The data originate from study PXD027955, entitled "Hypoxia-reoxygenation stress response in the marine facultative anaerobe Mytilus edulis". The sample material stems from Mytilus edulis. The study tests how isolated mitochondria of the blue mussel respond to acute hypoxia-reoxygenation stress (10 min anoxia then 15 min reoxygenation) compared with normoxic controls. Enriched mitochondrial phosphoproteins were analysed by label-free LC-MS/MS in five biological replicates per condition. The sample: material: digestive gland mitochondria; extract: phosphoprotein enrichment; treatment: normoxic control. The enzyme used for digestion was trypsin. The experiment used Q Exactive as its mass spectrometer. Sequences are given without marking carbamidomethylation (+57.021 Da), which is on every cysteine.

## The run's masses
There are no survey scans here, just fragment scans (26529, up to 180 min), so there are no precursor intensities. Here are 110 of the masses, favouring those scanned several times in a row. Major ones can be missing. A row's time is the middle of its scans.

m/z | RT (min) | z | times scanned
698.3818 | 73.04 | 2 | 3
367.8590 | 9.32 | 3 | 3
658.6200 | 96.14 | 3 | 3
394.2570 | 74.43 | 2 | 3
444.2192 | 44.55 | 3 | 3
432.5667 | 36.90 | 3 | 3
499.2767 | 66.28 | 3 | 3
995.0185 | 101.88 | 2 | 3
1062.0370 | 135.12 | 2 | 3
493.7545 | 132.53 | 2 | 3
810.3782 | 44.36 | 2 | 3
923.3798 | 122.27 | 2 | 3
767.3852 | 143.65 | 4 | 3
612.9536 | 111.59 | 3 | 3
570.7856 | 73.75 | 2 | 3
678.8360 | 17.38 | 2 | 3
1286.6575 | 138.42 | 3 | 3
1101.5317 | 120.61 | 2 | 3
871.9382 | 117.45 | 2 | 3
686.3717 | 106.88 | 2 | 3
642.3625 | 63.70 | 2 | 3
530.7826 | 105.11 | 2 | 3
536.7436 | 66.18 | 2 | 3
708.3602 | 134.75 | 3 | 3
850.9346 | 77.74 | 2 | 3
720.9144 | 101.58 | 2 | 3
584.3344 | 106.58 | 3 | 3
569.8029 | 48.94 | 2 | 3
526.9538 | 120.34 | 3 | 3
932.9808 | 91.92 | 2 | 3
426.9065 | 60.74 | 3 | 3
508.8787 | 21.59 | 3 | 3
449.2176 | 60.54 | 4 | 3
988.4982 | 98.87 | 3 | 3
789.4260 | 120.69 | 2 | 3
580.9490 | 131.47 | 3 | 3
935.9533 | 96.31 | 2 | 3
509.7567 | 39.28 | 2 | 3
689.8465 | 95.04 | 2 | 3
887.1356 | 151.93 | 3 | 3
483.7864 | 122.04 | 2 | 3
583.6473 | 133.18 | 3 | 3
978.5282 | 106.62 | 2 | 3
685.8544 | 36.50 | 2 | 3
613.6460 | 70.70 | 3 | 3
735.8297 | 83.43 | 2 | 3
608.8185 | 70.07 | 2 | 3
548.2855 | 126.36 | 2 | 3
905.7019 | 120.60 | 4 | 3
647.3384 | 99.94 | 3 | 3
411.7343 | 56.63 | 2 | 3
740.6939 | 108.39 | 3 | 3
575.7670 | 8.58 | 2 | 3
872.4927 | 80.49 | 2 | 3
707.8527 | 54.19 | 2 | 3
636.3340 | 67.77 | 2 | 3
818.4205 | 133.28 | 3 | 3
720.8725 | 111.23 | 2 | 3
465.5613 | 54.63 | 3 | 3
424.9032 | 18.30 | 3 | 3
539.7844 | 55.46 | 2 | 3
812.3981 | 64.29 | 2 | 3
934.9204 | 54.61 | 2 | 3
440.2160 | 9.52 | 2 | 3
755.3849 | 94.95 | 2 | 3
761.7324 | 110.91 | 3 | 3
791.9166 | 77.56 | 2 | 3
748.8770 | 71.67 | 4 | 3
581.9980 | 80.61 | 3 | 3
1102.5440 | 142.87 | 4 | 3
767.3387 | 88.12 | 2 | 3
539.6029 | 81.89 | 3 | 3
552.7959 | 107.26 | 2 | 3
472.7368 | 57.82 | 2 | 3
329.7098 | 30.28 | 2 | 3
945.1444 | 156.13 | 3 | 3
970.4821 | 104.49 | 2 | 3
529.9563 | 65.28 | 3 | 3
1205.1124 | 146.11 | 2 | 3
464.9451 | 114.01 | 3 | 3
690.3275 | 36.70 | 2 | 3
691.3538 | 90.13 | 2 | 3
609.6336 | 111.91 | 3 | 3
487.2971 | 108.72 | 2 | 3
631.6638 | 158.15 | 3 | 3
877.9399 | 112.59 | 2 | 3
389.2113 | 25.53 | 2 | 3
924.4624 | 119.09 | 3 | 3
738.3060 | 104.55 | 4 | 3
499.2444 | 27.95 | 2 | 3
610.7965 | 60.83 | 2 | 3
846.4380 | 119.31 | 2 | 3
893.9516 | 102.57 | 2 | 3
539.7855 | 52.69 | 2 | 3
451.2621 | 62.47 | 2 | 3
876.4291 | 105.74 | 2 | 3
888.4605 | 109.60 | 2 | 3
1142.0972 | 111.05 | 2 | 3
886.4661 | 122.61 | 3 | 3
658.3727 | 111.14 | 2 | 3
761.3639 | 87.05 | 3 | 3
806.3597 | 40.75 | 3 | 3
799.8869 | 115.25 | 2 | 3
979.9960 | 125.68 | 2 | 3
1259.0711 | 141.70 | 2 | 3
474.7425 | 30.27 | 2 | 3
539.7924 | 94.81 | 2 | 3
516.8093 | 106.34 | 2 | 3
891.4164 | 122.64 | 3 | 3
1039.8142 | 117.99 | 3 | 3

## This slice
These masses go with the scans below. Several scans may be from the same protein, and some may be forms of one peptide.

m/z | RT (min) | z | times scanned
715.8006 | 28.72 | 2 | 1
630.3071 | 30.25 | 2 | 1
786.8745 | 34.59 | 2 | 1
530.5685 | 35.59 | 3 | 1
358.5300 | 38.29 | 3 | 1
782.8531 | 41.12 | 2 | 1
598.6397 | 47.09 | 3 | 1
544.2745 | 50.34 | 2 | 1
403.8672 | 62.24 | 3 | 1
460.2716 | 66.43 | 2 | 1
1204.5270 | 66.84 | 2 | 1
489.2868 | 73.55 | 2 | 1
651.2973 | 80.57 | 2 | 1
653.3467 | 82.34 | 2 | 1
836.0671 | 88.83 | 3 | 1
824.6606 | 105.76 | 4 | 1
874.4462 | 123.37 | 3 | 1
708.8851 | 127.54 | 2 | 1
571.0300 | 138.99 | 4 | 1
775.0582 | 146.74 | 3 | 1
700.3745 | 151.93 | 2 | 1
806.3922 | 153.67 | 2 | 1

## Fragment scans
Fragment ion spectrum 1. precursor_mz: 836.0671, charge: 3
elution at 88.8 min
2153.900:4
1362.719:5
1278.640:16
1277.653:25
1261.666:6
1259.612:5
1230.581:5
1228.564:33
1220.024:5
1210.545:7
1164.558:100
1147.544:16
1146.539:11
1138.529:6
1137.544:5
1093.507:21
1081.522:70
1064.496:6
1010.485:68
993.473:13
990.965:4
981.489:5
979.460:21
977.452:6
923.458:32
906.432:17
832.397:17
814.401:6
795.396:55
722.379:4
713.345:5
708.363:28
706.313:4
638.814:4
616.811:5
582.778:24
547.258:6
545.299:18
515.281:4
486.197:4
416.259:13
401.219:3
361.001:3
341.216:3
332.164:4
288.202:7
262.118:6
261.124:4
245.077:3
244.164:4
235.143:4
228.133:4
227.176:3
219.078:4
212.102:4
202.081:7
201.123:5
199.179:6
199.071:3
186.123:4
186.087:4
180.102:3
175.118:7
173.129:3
Potential peptides:
1. KLGTDESTFNAIM(ox)ASQSYEQLR isolated at M+1: confident
Source protein: Annexin (MEDL_5833, A0A8S3Q2H6)
Peaks accounted for:
m/z 175.118: y1
m/z 186.087: int(NA)
m/z 219.078: int(M(ox)A)
m/z 245.077: int(DE)
m/z 261.124: int(IM(ox))
m/z 262.118: int(FN)
m/z 288.202: y2
m/z 332.164: int(AIM(ox))
m/z 416.259: y3
m/z 515.281: b5
m/z 545.299: y4
m/z 547.258: b10 2+
m/z 582.778: b11 2+
m/z 708.363: y5
m/z 713.345: b7-H2O
m/z 795.396: y6
m/z 814.401: parent-CH4SO 3+
m/z 832.397: b8
m/z 906.432: y7-NH3
m/z 923.458: y7
m/z 979.460: b9
m/z 1010.485: y8
m/z 1064.496: y9-NH3
m/z 1081.522: y9
m/z 1093.507: b10
m/z 1146.539: b11-H2O
m/z 1147.544: b11-H2O 13C
m/z 1164.558: b11
m/z 1210.545: y10-H2O
m/z 1228.564: y10
m/z 1259.612: b12-H2O

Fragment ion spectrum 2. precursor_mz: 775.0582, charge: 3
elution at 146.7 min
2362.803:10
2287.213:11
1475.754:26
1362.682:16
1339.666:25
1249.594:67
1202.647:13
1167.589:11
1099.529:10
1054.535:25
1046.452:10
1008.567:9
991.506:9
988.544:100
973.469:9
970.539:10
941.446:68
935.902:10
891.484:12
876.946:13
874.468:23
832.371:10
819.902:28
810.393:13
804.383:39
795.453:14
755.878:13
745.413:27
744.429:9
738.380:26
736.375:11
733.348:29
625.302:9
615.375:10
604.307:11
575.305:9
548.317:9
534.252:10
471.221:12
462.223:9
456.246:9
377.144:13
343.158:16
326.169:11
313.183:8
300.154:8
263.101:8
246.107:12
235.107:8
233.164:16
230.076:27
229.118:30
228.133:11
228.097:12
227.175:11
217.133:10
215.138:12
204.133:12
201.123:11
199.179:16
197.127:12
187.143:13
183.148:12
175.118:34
Potential peptides:
1. LDLTEIEGLGDLIHAETEAQR: fairly confident
Source protein: MnmE (MEDL_46574, A0A8S3TYR5)
Peaks accounted for:
m/z 175.118: y1
m/z 201.123: a2
m/z 228.133: int(GLG)
m/z 229.118: b2
m/z 300.154: int(IEG)
m/z 343.158: int(GLGD)
m/z 462.223: y8-H2O 2+
m/z 471.221: y8 2+
m/z 575.305: y10-H2O 2+
m/z 604.307: y5
m/z 733.348: y6
m/z 804.383: y7
m/z 819.902: y15 2+
m/z 941.446: y8
m/z 991.506: y18 2+
m/z 1054.535: y9
m/z 1167.589: y10
m/z 1339.666: y12

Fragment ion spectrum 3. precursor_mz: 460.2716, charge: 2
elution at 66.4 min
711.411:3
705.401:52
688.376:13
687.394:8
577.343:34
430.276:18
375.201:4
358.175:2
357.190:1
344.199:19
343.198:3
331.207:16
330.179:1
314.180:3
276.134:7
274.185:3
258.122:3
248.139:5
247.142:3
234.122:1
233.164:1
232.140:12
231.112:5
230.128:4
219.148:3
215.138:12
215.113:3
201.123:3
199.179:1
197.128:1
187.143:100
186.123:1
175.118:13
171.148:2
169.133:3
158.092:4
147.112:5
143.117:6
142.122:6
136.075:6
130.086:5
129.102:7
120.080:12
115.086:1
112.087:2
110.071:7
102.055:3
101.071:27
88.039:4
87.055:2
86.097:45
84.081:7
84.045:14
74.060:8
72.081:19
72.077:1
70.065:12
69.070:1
Potential peptides:
1. TIQFVVGR: confident
Source protein: Carnitine O-acetyltransferase (MEDL_67264, A0A8S3VE65)
Peaks accounted for:
m/z 72.081: imm V
m/z 74.060: a1
m/z 84.045: imm Q-NH3
m/z 86.097: imm L/I
m/z 101.071: imm Q
m/z 112.087: imm R-NH3
m/z 120.080: imm F
m/z 158.092: y1-NH3
m/z 175.118: y1
m/z 187.143: a2
m/z 197.128: b2-H2O
m/z 215.113: y2-NH3
m/z 215.138: b2
m/z 219.148: int(FV-CO)
m/z 232.140: y2
m/z 247.142: int(FV)
m/z 248.139: int(QF-CO)
m/z 276.134: int(QF)
m/z 314.180: y3-NH3
m/z 331.207: y3
m/z 343.198: b3
m/z 375.201: int(QFV)
m/z 430.276: y4
m/z 577.343: y5
m/z 688.376: y6-NH3
m/z 705.401: y6

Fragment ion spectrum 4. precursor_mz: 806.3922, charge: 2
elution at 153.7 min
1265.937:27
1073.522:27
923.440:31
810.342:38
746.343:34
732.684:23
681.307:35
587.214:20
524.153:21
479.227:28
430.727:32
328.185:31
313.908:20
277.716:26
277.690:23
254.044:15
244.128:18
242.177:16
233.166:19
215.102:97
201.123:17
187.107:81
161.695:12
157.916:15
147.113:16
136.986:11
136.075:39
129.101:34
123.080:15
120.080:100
Potential peptides:
1. DVIFDVLEAMAM(ox)NK: fairly confident
2. DVIFDVLEAM(ox)AMNK: doubtful
The fragments leave the site open.
Source protein: beta-N-acetylhexosaminidase (MEDL_26107, A0A8S3S577)
Peaks accounted for under the best match:
m/z 120.080: imm F
m/z 129.101: y1-H2O
m/z 147.113: y1
m/z 187.107: a2
m/z 215.102: b2
m/z 244.128: y2-NH3
m/z 328.185: b3
m/z 479.227: y4
m/z 681.307: y6
m/z 810.342: y7
m/z 1073.522: y10-CH4SO

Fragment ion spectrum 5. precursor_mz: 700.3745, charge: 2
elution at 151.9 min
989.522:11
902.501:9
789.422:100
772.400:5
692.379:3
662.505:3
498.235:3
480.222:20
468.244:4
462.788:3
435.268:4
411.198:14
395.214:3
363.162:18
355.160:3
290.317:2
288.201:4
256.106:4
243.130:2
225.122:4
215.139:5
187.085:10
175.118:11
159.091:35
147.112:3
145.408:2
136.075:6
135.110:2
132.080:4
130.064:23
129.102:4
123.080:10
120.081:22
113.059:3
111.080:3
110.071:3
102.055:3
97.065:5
Potential peptides:
1. (pyro)-QIWSLPQELFR: confident
Source protein: Uncharacterized protein (MEDL_5060, A0A8S3Q620)
Peaks accounted for:
m/z 102.055: imm E
m/z 120.081: imm F
m/z 159.091: imm W
m/z 175.118: y1
m/z 225.122: b2
m/z 355.160: int(PQE)
m/z 395.214: y6 2+
m/z 411.198: b3
m/z 435.268: y3
m/z 468.244: int(LPQE)
m/z 480.222: b4-H2O
m/z 498.235: b4
m/z 692.379: y5
m/z 772.400: y6-NH3
m/z 789.422: y6
m/z 902.501: y7
m/z 989.522: y8

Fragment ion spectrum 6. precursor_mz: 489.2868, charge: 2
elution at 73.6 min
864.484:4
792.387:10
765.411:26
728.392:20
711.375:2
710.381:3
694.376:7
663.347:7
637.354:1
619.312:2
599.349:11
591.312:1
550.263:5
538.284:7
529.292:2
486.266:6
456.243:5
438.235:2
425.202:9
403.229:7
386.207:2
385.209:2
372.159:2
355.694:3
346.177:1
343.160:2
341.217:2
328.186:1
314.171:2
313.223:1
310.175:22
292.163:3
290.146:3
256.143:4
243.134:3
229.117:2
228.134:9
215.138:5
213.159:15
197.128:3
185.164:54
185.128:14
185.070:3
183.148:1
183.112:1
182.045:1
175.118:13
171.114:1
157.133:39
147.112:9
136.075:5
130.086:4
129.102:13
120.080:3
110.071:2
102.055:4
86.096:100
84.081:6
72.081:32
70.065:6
Potential peptides:
1. LVAGVLDYK: confident
Source protein: Carnitine O-acetyltransferase (MEDL_67264, A0A8S3VE65)
Peaks accounted for:
m/z 72.081: imm V
m/z 84.081: imm K-NH3
m/z 86.096: imm L/I
m/z 129.102: y1-H2O
m/z 130.086: y1-NH3
m/z 136.075: imm Y
m/z 147.112: y1
m/z 171.114: int(VA)
m/z 185.164: a2
m/z 213.159: b2
m/z 228.134: int(VAG)
m/z 229.117: int(LD)
m/z 292.163: y2-H2O
m/z 310.175: y2
m/z 313.223: a4
m/z 328.186: int(VLD)
m/z 341.217: b4
m/z 385.209: int(GVLD)
m/z 425.202: y3
m/z 538.284: y4
m/z 637.354: y5
m/z 694.376: y6
m/z 765.411: y7
m/z 864.484: y8

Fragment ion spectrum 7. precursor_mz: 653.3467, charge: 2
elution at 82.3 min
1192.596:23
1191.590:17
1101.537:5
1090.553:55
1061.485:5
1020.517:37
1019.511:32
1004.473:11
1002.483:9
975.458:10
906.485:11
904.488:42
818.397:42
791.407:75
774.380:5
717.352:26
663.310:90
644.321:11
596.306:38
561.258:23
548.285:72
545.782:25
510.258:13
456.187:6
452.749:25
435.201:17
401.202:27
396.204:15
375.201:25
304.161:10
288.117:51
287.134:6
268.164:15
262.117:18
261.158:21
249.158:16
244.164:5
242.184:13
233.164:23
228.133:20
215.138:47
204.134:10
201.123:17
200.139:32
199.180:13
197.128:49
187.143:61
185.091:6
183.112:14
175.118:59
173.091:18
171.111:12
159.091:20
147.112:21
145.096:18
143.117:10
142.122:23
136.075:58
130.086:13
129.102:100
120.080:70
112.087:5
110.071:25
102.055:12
Potential peptides:
1. IFNITGVGNADGK: fairly confident
Source protein: TPTE (MEDL_22176, A0A8S3RMQ2)
Peaks accounted for:
m/z 120.080: imm F
m/z 129.102: y1-H2O
m/z 130.086: y1-NH3
m/z 147.112: y1
m/z 204.134: y2
m/z 233.164: a2
m/z 261.158: b2
m/z 375.201: b3
m/z 561.258: y6
m/z 717.352: y8
m/z 818.397: y9
m/z 1192.596: y12
Likely also present: ITADLKDIMER, 2+, precursor 652.85. Ions: y1 175.118, b2 215.138, y2 304.161, b4 401.202, y3 435.201, y4 548.285, y5 663.310, y6 791.407, y7 904.488, y8 1019.511, y9 1090.553

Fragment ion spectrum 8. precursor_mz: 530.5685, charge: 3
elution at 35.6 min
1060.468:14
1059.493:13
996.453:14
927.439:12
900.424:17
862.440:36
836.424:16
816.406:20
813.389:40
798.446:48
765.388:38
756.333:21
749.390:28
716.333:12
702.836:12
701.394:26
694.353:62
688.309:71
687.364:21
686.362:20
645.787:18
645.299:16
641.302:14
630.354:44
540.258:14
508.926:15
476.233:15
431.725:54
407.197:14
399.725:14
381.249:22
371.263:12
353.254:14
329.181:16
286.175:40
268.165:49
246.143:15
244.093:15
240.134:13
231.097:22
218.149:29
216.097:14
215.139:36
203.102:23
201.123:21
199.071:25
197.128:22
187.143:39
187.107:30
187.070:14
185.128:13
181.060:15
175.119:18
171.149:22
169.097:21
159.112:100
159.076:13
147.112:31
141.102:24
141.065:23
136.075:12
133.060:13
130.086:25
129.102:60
Potential peptides:
1. ADLTECSPGHEM(ox)VK: fairly confident
Source protein: Uncharacterized protein (MEDL_5060, A0A8S3Q620)
Peaks accounted for:
m/z 129.102: y1-H2O
m/z 130.086: y1-NH3
m/z 147.112: y1
m/z 159.076: a2
m/z 187.070: b2
m/z 407.197: y7 2+
m/z 641.302: y5-H2O
m/z 645.787: y11 2+
m/z 716.333: y6
m/z 749.390: y7-CH4SO
m/z 813.389: y7
m/z 836.424: y8-CH4SO
m/z 900.424: y8
m/z 996.453: y9-CH4SO
m/z 1060.468: y9
Likely also present: SVLTEDQKPDEEAK, 3+, precursor 530.26. Ions: b2 187.107, y2 218.149, y4 476.233, y6 688.309, y7 816.406, y9 1059.493

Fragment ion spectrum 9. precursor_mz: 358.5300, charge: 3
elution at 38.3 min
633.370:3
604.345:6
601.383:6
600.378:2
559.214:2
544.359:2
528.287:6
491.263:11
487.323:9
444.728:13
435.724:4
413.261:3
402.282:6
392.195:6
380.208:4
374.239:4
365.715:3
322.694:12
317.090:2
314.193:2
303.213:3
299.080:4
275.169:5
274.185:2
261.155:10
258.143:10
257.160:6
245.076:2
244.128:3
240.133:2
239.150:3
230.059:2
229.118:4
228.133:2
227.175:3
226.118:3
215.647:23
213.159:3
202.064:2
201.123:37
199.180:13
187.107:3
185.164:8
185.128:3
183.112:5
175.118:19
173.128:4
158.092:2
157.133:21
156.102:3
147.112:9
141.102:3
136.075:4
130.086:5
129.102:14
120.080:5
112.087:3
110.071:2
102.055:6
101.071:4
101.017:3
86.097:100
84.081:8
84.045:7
Potential peptides:
1. AIEDVDVRR isolated at M+1: confident
Source protein: Methyltransferase-like protein 7A (MEDL_64944, A0A8S3V5G0)
Peaks accounted for:
m/z 84.045: imm E-H2O
m/z 86.097: imm L/I
m/z 102.055: imm E
m/z 112.087: imm R-NH3
m/z 157.133: a2
m/z 158.092: y1-NH3
m/z 175.118: y1
m/z 185.128: b2
m/z 215.647: y3 2+
m/z 245.076: int(ED)
m/z 314.193: y2-NH3
m/z 322.694: y5 2+
m/z 380.208: y6 2+
m/z 413.261: y3-NH3
m/z 435.724: y7-H2O 2+
m/z 444.728: y7 2+
m/z 528.287: y4-NH3

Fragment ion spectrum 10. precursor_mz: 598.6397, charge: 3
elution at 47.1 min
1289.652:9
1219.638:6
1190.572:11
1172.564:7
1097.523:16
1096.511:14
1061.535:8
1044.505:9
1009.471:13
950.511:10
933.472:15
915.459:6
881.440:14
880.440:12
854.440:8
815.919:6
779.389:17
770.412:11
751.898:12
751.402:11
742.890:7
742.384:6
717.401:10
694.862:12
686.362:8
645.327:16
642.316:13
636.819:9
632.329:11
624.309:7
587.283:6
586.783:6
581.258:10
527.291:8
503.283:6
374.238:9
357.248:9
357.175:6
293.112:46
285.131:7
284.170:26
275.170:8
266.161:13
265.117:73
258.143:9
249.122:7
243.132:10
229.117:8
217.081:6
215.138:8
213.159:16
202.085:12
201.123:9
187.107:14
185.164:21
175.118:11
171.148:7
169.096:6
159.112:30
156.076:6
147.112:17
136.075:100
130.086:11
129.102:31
Potential peptides:
1. YELVVEQYKDKDHK: confident
Source protein: Uncharacterized protein (MEDL_5060, A0A8S3Q620)
Peaks accounted for:
m/z 129.102: y1-H2O
m/z 130.086: y1-NH3
m/z 136.075: imm Y
m/z 147.112: y1
m/z 185.164: int(LV-CO)
m/z 201.123: int(VE-CO)
m/z 213.159: int(LV)
m/z 215.138: int(EL-CO)
m/z 229.117: int(VE)
m/z 243.132: int(EL)
m/z 265.117: a2
m/z 266.161: y2-H2O
m/z 284.170: y2
m/z 293.112: b2
m/z 357.175: int(VEQ)
m/z 527.291: y4
m/z 586.783: y9-H2O 2+
m/z 587.283: y9-NH3 2+
m/z 624.309: y5-H2O
m/z 636.819: y10-NH3 2+
m/z 642.316: y5
m/z 645.327: y10 2+
m/z 694.862: y11 2+
m/z 742.890: y12-NH3 2+
m/z 751.402: y12 2+
m/z 751.898: y12 2+ 13C
m/z 770.412: y6
m/z 815.919: y13 2+
m/z 915.459: y7-H2O
m/z 933.472: y7
m/z 1044.505: y8-NH3
m/z 1061.535: y8
m/z 1172.564: y9-H2O
m/z 1190.572: y9
m/z 1289.652: y10
Likely also present: VSETFEEVQK, 2+, precursor 598.30. Ions: b2 187.107, y2 275.170, y3 374.238, y4 503.283, y6 779.389, y7 880.440, y9 1096.511

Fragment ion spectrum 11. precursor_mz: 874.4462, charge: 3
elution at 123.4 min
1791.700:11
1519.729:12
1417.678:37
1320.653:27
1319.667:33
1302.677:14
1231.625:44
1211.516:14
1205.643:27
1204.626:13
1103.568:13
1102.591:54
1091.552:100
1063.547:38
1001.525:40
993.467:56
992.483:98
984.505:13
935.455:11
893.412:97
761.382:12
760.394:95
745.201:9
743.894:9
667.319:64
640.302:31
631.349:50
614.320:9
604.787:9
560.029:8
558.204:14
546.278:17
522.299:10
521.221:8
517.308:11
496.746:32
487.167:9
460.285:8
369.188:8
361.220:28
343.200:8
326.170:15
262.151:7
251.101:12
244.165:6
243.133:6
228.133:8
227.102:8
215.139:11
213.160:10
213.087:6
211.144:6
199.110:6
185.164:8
Potential peptides:
1. FREAYPEVVIDAETQLENGVVSR: confident
Source protein: Uncharacterized protein (MEDL_5060, A0A8S3Q620)
Peaks accounted for:
m/z 185.164: int(VI-CO)
m/z 213.160: int(VI)
m/z 215.139: int(LE-CO)
m/z 227.102: int(PE)
m/z 243.133: int(LE)
m/z 262.151: y2
m/z 326.170: int(PEV)
m/z 343.200: int(TQL)
m/z 361.220: y3
m/z 460.285: y4
m/z 496.746: b8 2+
m/z 517.308: y5
m/z 546.278: b9 2+
m/z 614.320: y6-NH3
m/z 631.349: y6
m/z 667.319: b5
m/z 760.394: y7
m/z 893.412: b7
m/z 984.505: y9-NH3
m/z 992.483: b8
m/z 1001.525: y9
m/z 1091.552: b9
m/z 1102.591: y10
m/z 1204.626: b10
m/z 1231.625: y11
m/z 1302.677: y12
m/z 1319.667: b11
m/z 1417.678: y13
m/z 1519.729: b13

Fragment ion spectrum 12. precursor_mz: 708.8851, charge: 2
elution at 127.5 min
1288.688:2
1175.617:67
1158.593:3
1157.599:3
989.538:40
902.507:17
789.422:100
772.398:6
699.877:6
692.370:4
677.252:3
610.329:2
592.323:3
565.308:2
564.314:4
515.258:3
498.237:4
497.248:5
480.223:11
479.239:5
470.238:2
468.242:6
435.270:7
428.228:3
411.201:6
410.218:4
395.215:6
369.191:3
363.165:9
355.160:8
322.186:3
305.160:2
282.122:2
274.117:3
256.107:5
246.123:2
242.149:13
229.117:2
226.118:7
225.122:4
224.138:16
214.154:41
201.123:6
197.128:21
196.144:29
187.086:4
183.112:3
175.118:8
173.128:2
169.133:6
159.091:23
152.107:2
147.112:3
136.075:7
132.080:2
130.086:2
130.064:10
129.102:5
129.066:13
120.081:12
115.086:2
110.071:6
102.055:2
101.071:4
Against scan 5, this peptide measures about 17.02 Da heavier. Shared peaks include scan 5's y1, y3, y5, y6, y6 2+, y7 and y8. Shifted by that mass: scan 5's b2 to 242.149, b3 to 428.228, b4 to 515.258.
Potential peptides:
1. QIWSLPQELFR: confident
Source protein: Uncharacterized protein (MEDL_5060, A0A8S3Q620)
Peaks accounted for:
m/z 101.071: a1
m/z 102.055: imm E
m/z 120.081: imm F
m/z 159.091: imm W
m/z 173.128: int(SL-CO)
m/z 175.118: y1
m/z 183.112: int(SL-H2O)
m/z 201.123: int(SL)
m/z 214.154: a2
m/z 224.138: b2-H2O
m/z 225.122: b2-NH3
m/z 226.118: int(PQ)
m/z 242.149: b2
m/z 246.123: int(WS-CO)
m/z 256.107: int(WS-H2O)
m/z 274.117: int(WS)
m/z 305.160: y2-NH3
m/z 322.186: y2
m/z 355.160: int(PQE)
m/z 395.215: y6 2+
m/z 410.218: b3-H2O
m/z 411.201: b3-NH3
m/z 428.228: b3
m/z 435.270: y3
m/z 468.242: int(LPQE)
m/z 497.248: b4-H2O
m/z 498.237: b4-NH3
m/z 515.258: b4
m/z 564.314: y4
m/z 610.329: b5-H2O
m/z 692.370: y5
m/z 699.877: parent-H2O 2+
m/z 772.398: y6-NH3
m/z 789.422: y6
m/z 902.507: y7
m/z 989.538: y8
m/z 1157.599: y9-H2O
m/z 1158.593: y9-NH3
m/z 1175.617: y9

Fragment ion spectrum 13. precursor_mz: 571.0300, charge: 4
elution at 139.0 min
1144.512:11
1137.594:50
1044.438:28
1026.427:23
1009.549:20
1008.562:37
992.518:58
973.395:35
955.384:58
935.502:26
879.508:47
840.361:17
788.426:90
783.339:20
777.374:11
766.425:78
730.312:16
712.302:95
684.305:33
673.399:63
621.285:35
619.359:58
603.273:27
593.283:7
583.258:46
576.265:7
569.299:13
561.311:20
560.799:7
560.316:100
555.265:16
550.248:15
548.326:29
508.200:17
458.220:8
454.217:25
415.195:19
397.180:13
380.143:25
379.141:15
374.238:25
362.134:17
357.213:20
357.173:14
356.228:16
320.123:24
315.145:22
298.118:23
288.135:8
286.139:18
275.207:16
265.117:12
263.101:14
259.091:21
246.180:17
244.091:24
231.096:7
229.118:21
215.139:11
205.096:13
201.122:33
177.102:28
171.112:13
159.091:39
Potential peptides:
1. EWREEAGDAVEELFACLKK isolated at M+1: confident
Source protein: Uncharacterized protein (MEDL_5060, A0A8S3Q620)
Peaks accounted for:
m/z 159.091: imm W
m/z 171.112: int(AV)
m/z 201.122: int(VE-CO)
m/z 229.118: int(VE)
m/z 231.096: int(EE-CO)
m/z 244.091: int(AGD)
m/z 259.091: int(EE)
m/z 275.207: y2
m/z 286.139: int(DAV)
m/z 288.135: a2
m/z 298.118: b2-H2O
m/z 379.141: int(FAC)
m/z 397.180: int(REE-H2O)
m/z 415.195: int(REE)
m/z 454.217: b3-H2O
m/z 548.326: y4
m/z 569.299: y9 2+
m/z 583.258: b4-H2O
m/z 619.359: y5
m/z 712.302: b5-H2O
m/z 730.312: b5
m/z 766.425: y6
m/z 783.339: b6-H2O
m/z 840.361: b7-H2O
m/z 879.508: y7
m/z 955.384: b8-H2O
m/z 973.395: b8
m/z 1008.562: y8
m/z 1026.427: b9-H2O
m/z 1044.438: b9
m/z 1137.594: y9

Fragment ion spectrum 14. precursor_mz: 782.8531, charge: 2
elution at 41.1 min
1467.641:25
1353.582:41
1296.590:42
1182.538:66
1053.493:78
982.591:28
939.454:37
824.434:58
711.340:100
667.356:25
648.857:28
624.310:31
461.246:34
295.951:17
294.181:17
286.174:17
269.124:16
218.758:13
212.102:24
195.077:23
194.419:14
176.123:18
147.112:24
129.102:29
Potential peptides:
1. NPGNENDISYSQAR: confident
Source protein: Methyltransferase FkbM domain-containing protein (MEDL_1412, A0A8S3PR38)
Peaks accounted for:
m/z 195.077: b2-NH3
m/z 212.102: b2
m/z 269.124: b3
m/z 461.246: y4
m/z 624.310: y5
m/z 711.340: y6
m/z 939.454: y8
m/z 1053.493: y9
m/z 1182.538: y10
m/z 1296.590: y11

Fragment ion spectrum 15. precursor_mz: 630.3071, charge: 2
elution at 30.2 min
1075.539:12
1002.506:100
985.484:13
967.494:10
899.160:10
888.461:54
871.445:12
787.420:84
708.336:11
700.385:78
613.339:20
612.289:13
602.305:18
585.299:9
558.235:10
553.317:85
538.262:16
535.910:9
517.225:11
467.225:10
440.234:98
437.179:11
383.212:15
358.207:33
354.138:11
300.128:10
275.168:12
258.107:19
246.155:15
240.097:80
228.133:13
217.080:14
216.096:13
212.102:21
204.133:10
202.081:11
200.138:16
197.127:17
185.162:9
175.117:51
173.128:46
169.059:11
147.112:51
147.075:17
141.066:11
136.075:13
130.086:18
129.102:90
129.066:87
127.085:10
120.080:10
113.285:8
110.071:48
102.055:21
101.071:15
Potential peptides:
1. EQNTSFIGHAR: confident
Source protein: SLC39A10 (MEDL_49934, A0A8S3TVC5)
Peaks accounted for:
m/z 101.071: imm Q
m/z 102.055: a1
m/z 110.071: imm H
m/z 120.080: imm F
m/z 175.117: y1
m/z 216.096: int(NT)
m/z 240.097: b2-H2O
m/z 246.155: y2
m/z 258.107: b2
m/z 354.138: b3-H2O
m/z 383.212: y3
m/z 440.234: y4
m/z 553.317: y5
m/z 700.385: y6
m/z 787.420: y7
m/z 871.445: y8-NH3
m/z 888.461: y8
m/z 985.484: y9-NH3
m/z 1002.506: y9

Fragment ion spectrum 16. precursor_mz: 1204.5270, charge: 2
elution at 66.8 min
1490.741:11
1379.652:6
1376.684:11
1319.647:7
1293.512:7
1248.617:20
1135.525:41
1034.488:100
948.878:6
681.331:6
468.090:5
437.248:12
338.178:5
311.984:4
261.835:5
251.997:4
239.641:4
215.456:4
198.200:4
Potential peptides:
1. GNNSNDSNDNGALTPQEAGDVYR: fairly confident
Source protein: Uncharacterized protein (MEDL_5060, A0A8S3Q620)
Peaks accounted for:
m/z 338.178: y2
m/z 437.248: y3
m/z 1034.488: y9
m/z 1135.525: y10
m/z 1248.617: y11
m/z 1319.647: y12
m/z 1376.684: y13
m/z 1490.741: y14

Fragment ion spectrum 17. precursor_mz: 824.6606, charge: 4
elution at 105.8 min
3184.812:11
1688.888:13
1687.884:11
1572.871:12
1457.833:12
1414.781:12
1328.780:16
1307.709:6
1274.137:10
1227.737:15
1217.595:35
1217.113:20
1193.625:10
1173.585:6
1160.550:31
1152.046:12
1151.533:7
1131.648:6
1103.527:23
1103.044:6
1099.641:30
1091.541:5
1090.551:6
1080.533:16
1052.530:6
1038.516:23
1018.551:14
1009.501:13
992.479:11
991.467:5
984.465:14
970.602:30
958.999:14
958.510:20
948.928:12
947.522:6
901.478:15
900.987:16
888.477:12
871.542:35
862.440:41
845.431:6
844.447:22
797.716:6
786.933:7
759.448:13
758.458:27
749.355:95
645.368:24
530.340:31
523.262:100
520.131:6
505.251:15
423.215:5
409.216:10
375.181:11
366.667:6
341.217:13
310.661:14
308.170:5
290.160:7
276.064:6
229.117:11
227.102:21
Potential peptides:
1. HAVTNPEILDECDIDDETKEVLIDNIKR isolated at M+1: fairly confident
Source protein: Eukaryotic translation initiation factor 2 subunit 1 (MEDL_47404, A0A8S3TTB9)
Peaks accounted for:
m/z 227.102: int(PE)
m/z 229.117: int(LD)
m/z 276.064: int(CD)
m/z 290.160: b3-H2O
m/z 308.170: b3
m/z 310.661: b6 2+
m/z 366.667: b7-NH3 2+
m/z 375.181: b7 2+
m/z 409.216: b4
m/z 423.215: b8-NH3 2+
m/z 505.251: b5-H2O
m/z 520.131: int(DECD)
m/z 523.262: b5
m/z 530.340: y4
m/z 645.368: y5
m/z 749.355: b7
m/z 758.458: y6
m/z 786.933: y13 2+
m/z 844.447: y14 2+
m/z 862.440: b8
m/z 871.542: y7
m/z 900.987: y15 2+
m/z 958.510: y16 2+
m/z 970.602: y8
m/z 1038.516: y17 2+
m/z 1090.551: b10
m/z 1099.641: y9
m/z 1103.044: y18 2+
m/z 1151.533: y19-H2O 2+
m/z 1152.046: y19-NH3 2+
m/z 1160.550: y19 2+
m/z 1227.737: y10
m/z 1328.780: y11
m/z 1457.833: y12
m/z 1572.871: y13
m/z 1687.884: y14
m/z 1688.888: y14 13C

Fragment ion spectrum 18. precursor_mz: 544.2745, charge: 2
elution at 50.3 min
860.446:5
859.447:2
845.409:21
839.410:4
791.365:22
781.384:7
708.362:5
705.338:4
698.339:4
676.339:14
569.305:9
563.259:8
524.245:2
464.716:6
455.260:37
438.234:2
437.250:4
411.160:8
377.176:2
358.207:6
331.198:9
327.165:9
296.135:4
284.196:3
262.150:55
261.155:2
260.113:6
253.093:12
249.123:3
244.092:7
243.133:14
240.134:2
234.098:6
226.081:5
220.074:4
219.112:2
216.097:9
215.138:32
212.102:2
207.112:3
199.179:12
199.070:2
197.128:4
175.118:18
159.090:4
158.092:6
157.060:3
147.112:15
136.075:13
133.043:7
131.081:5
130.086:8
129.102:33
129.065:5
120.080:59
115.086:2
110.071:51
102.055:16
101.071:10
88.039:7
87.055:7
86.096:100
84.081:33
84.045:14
Potential peptides:
1. LEFENPPNK: confident
Source protein: K06874 (MEDL_36261, A0A8S3SMI7)
Peaks accounted for:
m/z 84.045: imm E-H2O
m/z 84.081: imm K-NH3
m/z 86.096: imm L/I
m/z 87.055: imm N
m/z 102.055: imm E
m/z 120.080: imm F
m/z 129.102: y1-H2O
m/z 130.086: y1-NH3
m/z 147.112: y1
m/z 215.138: a2
m/z 243.133: b2
m/z 261.155: y2
m/z 358.207: y3
m/z 437.250: y4-H2O
m/z 438.234: y4-NH3
m/z 455.260: y4
m/z 569.305: y5
m/z 698.339: y6
m/z 845.409: y7

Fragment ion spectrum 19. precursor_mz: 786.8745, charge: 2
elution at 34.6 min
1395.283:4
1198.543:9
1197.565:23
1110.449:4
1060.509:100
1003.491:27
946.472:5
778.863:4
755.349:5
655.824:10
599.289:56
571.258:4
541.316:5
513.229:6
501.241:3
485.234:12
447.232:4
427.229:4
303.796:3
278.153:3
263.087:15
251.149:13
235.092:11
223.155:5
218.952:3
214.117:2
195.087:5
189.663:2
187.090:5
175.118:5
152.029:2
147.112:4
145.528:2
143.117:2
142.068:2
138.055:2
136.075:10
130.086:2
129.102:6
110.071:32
Potential peptides:
1. MMLHGGGSQLNTGNR: confident
Source protein: Carnitine O-acetyltransferase (MEDL_67264, A0A8S3VE65)
Peaks accounted for:
m/z 110.071: imm H
m/z 175.118: y1
m/z 195.087: int(HG)
m/z 223.155: int(LH-CO)
m/z 235.092: a2
m/z 251.149: int(LH)
m/z 263.087: b2
m/z 447.232: y4
m/z 485.234: a4
m/z 513.229: b4
m/z 599.289: y12 2+
m/z 655.824: y13 2+
m/z 946.472: y9
m/z 1003.491: y10
m/z 1060.509: y11
m/z 1197.565: y12

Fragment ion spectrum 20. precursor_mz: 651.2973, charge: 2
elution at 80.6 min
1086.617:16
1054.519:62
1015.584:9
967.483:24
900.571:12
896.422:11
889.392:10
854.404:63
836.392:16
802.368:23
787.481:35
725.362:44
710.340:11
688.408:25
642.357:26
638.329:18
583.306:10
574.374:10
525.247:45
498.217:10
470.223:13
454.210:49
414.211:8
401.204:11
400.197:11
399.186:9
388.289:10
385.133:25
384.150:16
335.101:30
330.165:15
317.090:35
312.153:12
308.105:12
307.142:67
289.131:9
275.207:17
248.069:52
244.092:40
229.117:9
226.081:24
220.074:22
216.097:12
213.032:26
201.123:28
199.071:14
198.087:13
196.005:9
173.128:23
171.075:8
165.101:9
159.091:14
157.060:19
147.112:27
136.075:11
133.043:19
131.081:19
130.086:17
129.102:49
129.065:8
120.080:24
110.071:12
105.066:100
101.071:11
Potential peptides:
1. SCSIESLAFCK: confident
Source protein: Carnitine O-acetyltransferase (MEDL_67264, A0A8S3VE65)
Peaks accounted for:
m/z 120.080: imm F
m/z 129.102: y1-H2O
m/z 130.086: y1-NH3
m/z 133.043: imm C(cam)
m/z 147.112: y1
m/z 173.128: int(SI-CO)
m/z 201.123: int(SI)
m/z 220.074: a2
m/z 248.069: b2
m/z 289.131: y2-H2O
m/z 307.142: y2
m/z 308.105: int(FC)
m/z 312.153: int(SIE-H2O)
m/z 317.090: b3-H2O
m/z 330.165: int(SIE)
m/z 335.101: b3
m/z 401.204: int(ESLA)
m/z 454.210: y3
m/z 525.247: y4
m/z 638.329: y5
m/z 725.362: y6
m/z 836.392: y7-H2O
m/z 854.404: y7
m/z 967.483: y8
m/z 1054.519: y9

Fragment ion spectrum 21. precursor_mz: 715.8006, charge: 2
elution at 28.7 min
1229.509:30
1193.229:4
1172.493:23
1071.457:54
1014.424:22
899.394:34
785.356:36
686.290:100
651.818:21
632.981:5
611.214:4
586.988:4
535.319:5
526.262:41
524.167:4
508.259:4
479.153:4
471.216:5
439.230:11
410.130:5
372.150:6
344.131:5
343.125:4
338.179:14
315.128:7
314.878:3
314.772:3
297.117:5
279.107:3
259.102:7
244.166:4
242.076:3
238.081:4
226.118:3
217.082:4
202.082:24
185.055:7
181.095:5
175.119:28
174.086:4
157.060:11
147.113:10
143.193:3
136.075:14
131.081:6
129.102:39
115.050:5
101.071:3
Potential peptides:
1. SNGTGDNVCSTYR: confident
Source protein: Uncharacterized protein (MEDL_5060, A0A8S3Q620)
Peaks accounted for:
m/z 136.075: imm Y
m/z 174.086: a2
m/z 175.119: y1
m/z 185.055: b2-NH3
m/z 202.082: b2
m/z 242.076: b3-NH3
m/z 259.102: b3
m/z 338.179: y2
m/z 343.125: b4-NH3
m/z 439.230: y3
m/z 508.259: y4-H2O
m/z 526.262: y4
m/z 686.290: y5
m/z 785.356: y6
m/z 899.394: y7
m/z 1014.424: y8
m/z 1071.457: y9
m/z 1172.493: y10
m/z 1229.509: y11

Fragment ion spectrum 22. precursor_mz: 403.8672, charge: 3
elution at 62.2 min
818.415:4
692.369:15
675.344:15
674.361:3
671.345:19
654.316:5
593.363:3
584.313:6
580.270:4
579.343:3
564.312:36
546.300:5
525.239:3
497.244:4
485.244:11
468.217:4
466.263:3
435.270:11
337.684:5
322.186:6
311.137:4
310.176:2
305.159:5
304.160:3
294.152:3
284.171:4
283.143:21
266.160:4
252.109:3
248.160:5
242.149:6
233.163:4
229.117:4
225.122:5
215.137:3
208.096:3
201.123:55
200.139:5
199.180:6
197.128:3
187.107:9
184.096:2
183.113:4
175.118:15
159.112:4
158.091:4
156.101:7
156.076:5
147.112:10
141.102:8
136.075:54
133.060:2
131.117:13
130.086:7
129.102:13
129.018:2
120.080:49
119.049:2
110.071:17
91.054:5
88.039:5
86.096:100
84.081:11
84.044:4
Potential peptides:
1. DIYFSVSNHK: confident
Source protein: PDIA3 (MEDL_19189, A0A8S3RA87)
Peaks accounted for:
m/z 84.081: imm K-NH3
m/z 86.096: imm L/I
m/z 88.039: a1
m/z 110.071: imm H
m/z 120.080: imm F
m/z 129.102: y1-H2O
m/z 130.086: y1-NH3
m/z 136.075: imm Y
m/z 147.112: y1
m/z 159.112: int(SV-CO)
m/z 187.107: int(SV)
m/z 201.123: a2
m/z 229.117: b2
m/z 252.109: int(NH)
m/z 266.160: y2-H2O
m/z 283.143: int(YF-CO)
m/z 284.171: y2
m/z 311.137: int(YF)
m/z 468.217: y4-NH3
m/z 485.244: y4
m/z 584.313: y5
m/z 654.316: y6-NH3
m/z 671.345: y6
m/z 818.415: y7

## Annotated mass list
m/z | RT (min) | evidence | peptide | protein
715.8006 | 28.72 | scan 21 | SNGTGDNVCSTYR | Uncharacterized protein (A0A8S3Q620)
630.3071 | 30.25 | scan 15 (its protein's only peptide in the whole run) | EQNTSFIGHAR | SLC39A10 (A0A8S3TVC5) (rests on one peptide)
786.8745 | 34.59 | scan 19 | MMLHGGGSQLNTGNR | Carnitine O-acetyltransferase (A0A8S3VE65)
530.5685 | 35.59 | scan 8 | ADLTECSPGHEM(ox)VK | Uncharacterized protein (A0A8S3Q620)
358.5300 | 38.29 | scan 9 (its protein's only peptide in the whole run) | AIEDVDVRR isolated at M+1 | Methyltransferase-like protein 7A (A0A8S3V5G0) (rests on one peptide)
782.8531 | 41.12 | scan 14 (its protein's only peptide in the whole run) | NPGNENDISYSQAR | Methyltransferase FkbM domain-containing protein (A0A8S3PR38) (rests on one peptide)
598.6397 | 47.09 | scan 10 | YELVVEQYKDKDHK | Uncharacterized protein (A0A8S3Q620)
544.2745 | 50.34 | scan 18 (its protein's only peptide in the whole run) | LEFENPPNK | K06874 (A0A8S3SMI7) (rests on one peptide)
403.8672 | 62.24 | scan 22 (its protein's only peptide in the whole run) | DIYFSVSNHK | PDIA3 (A0A8S3RA87) (rests on one peptide)
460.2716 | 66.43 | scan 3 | TIQFVVGR | Carnitine O-acetyltransferase (A0A8S3VE65)
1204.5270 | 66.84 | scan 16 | GNNSNDSNDNGALTPQEAGDVYR | Uncharacterized protein (A0A8S3Q620)
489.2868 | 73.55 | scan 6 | LVAGVLDYK | Carnitine O-acetyltransferase (A0A8S3VE65)
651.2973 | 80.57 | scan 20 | SCSIESLAFCK | Carnitine O-acetyltransferase (A0A8S3VE65)
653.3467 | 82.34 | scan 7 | IFNITGVGNADGK | TPTE (A0A8S3RMQ2)
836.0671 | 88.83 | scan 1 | KLGTDESTFNAIM(ox)ASQSYEQLR isolated at M+1 | Annexin (A0A8S3Q2H6)
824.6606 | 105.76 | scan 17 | HAVTNPEILDECDIDDETKEVLIDNIKR isolated at M+1 | Eukaryotic translation initiation factor 2 subunit 1 (A0A8S3TTB9)
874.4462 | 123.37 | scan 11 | FREAYPEVVIDAETQLENGVVSR | Uncharacterized protein (A0A8S3Q620)
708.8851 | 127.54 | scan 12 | QIWSLPQELFR | Uncharacterized protein (A0A8S3Q620)
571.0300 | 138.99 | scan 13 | EWREEAGDAVEELFACLKK isolated at M+1 | Uncharacterized protein (A0A8S3Q620)
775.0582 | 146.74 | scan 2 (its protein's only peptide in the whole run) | LDLTEIEGLGDLIHAETEAQR | MnmE (A0A8S3TYR5) (rests on one peptide)
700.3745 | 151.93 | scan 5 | (pyro)-QIWSLPQELFR | Uncharacterized protein (A0A8S3Q620)
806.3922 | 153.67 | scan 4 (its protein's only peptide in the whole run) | DVIFDVLEAMAM(ox)NK (site uncertain) | beta-N-acetylhexosaminidase (A0A8S3S577) (rests on one peptide)

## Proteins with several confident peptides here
- Scans 3, 6, 19 and 20: 4 peptides of Carnitine O-acetyltransferase (MEDL_67264, A0A8S3VE65). These scans cover residues 90-98, 254-268, 273-280 and 417-427 of its 573 residues.
- Scans 5, 8, 10, 11, 12, 13, 16 and 21: 7 peptides of Uncharacterized protein (MEDL_5060, A0A8S3Q620). These scans cover residues 18-31, 155-167, 272-282, 290-303, 315-333, 347-369 and 426-448 of its 482 residues.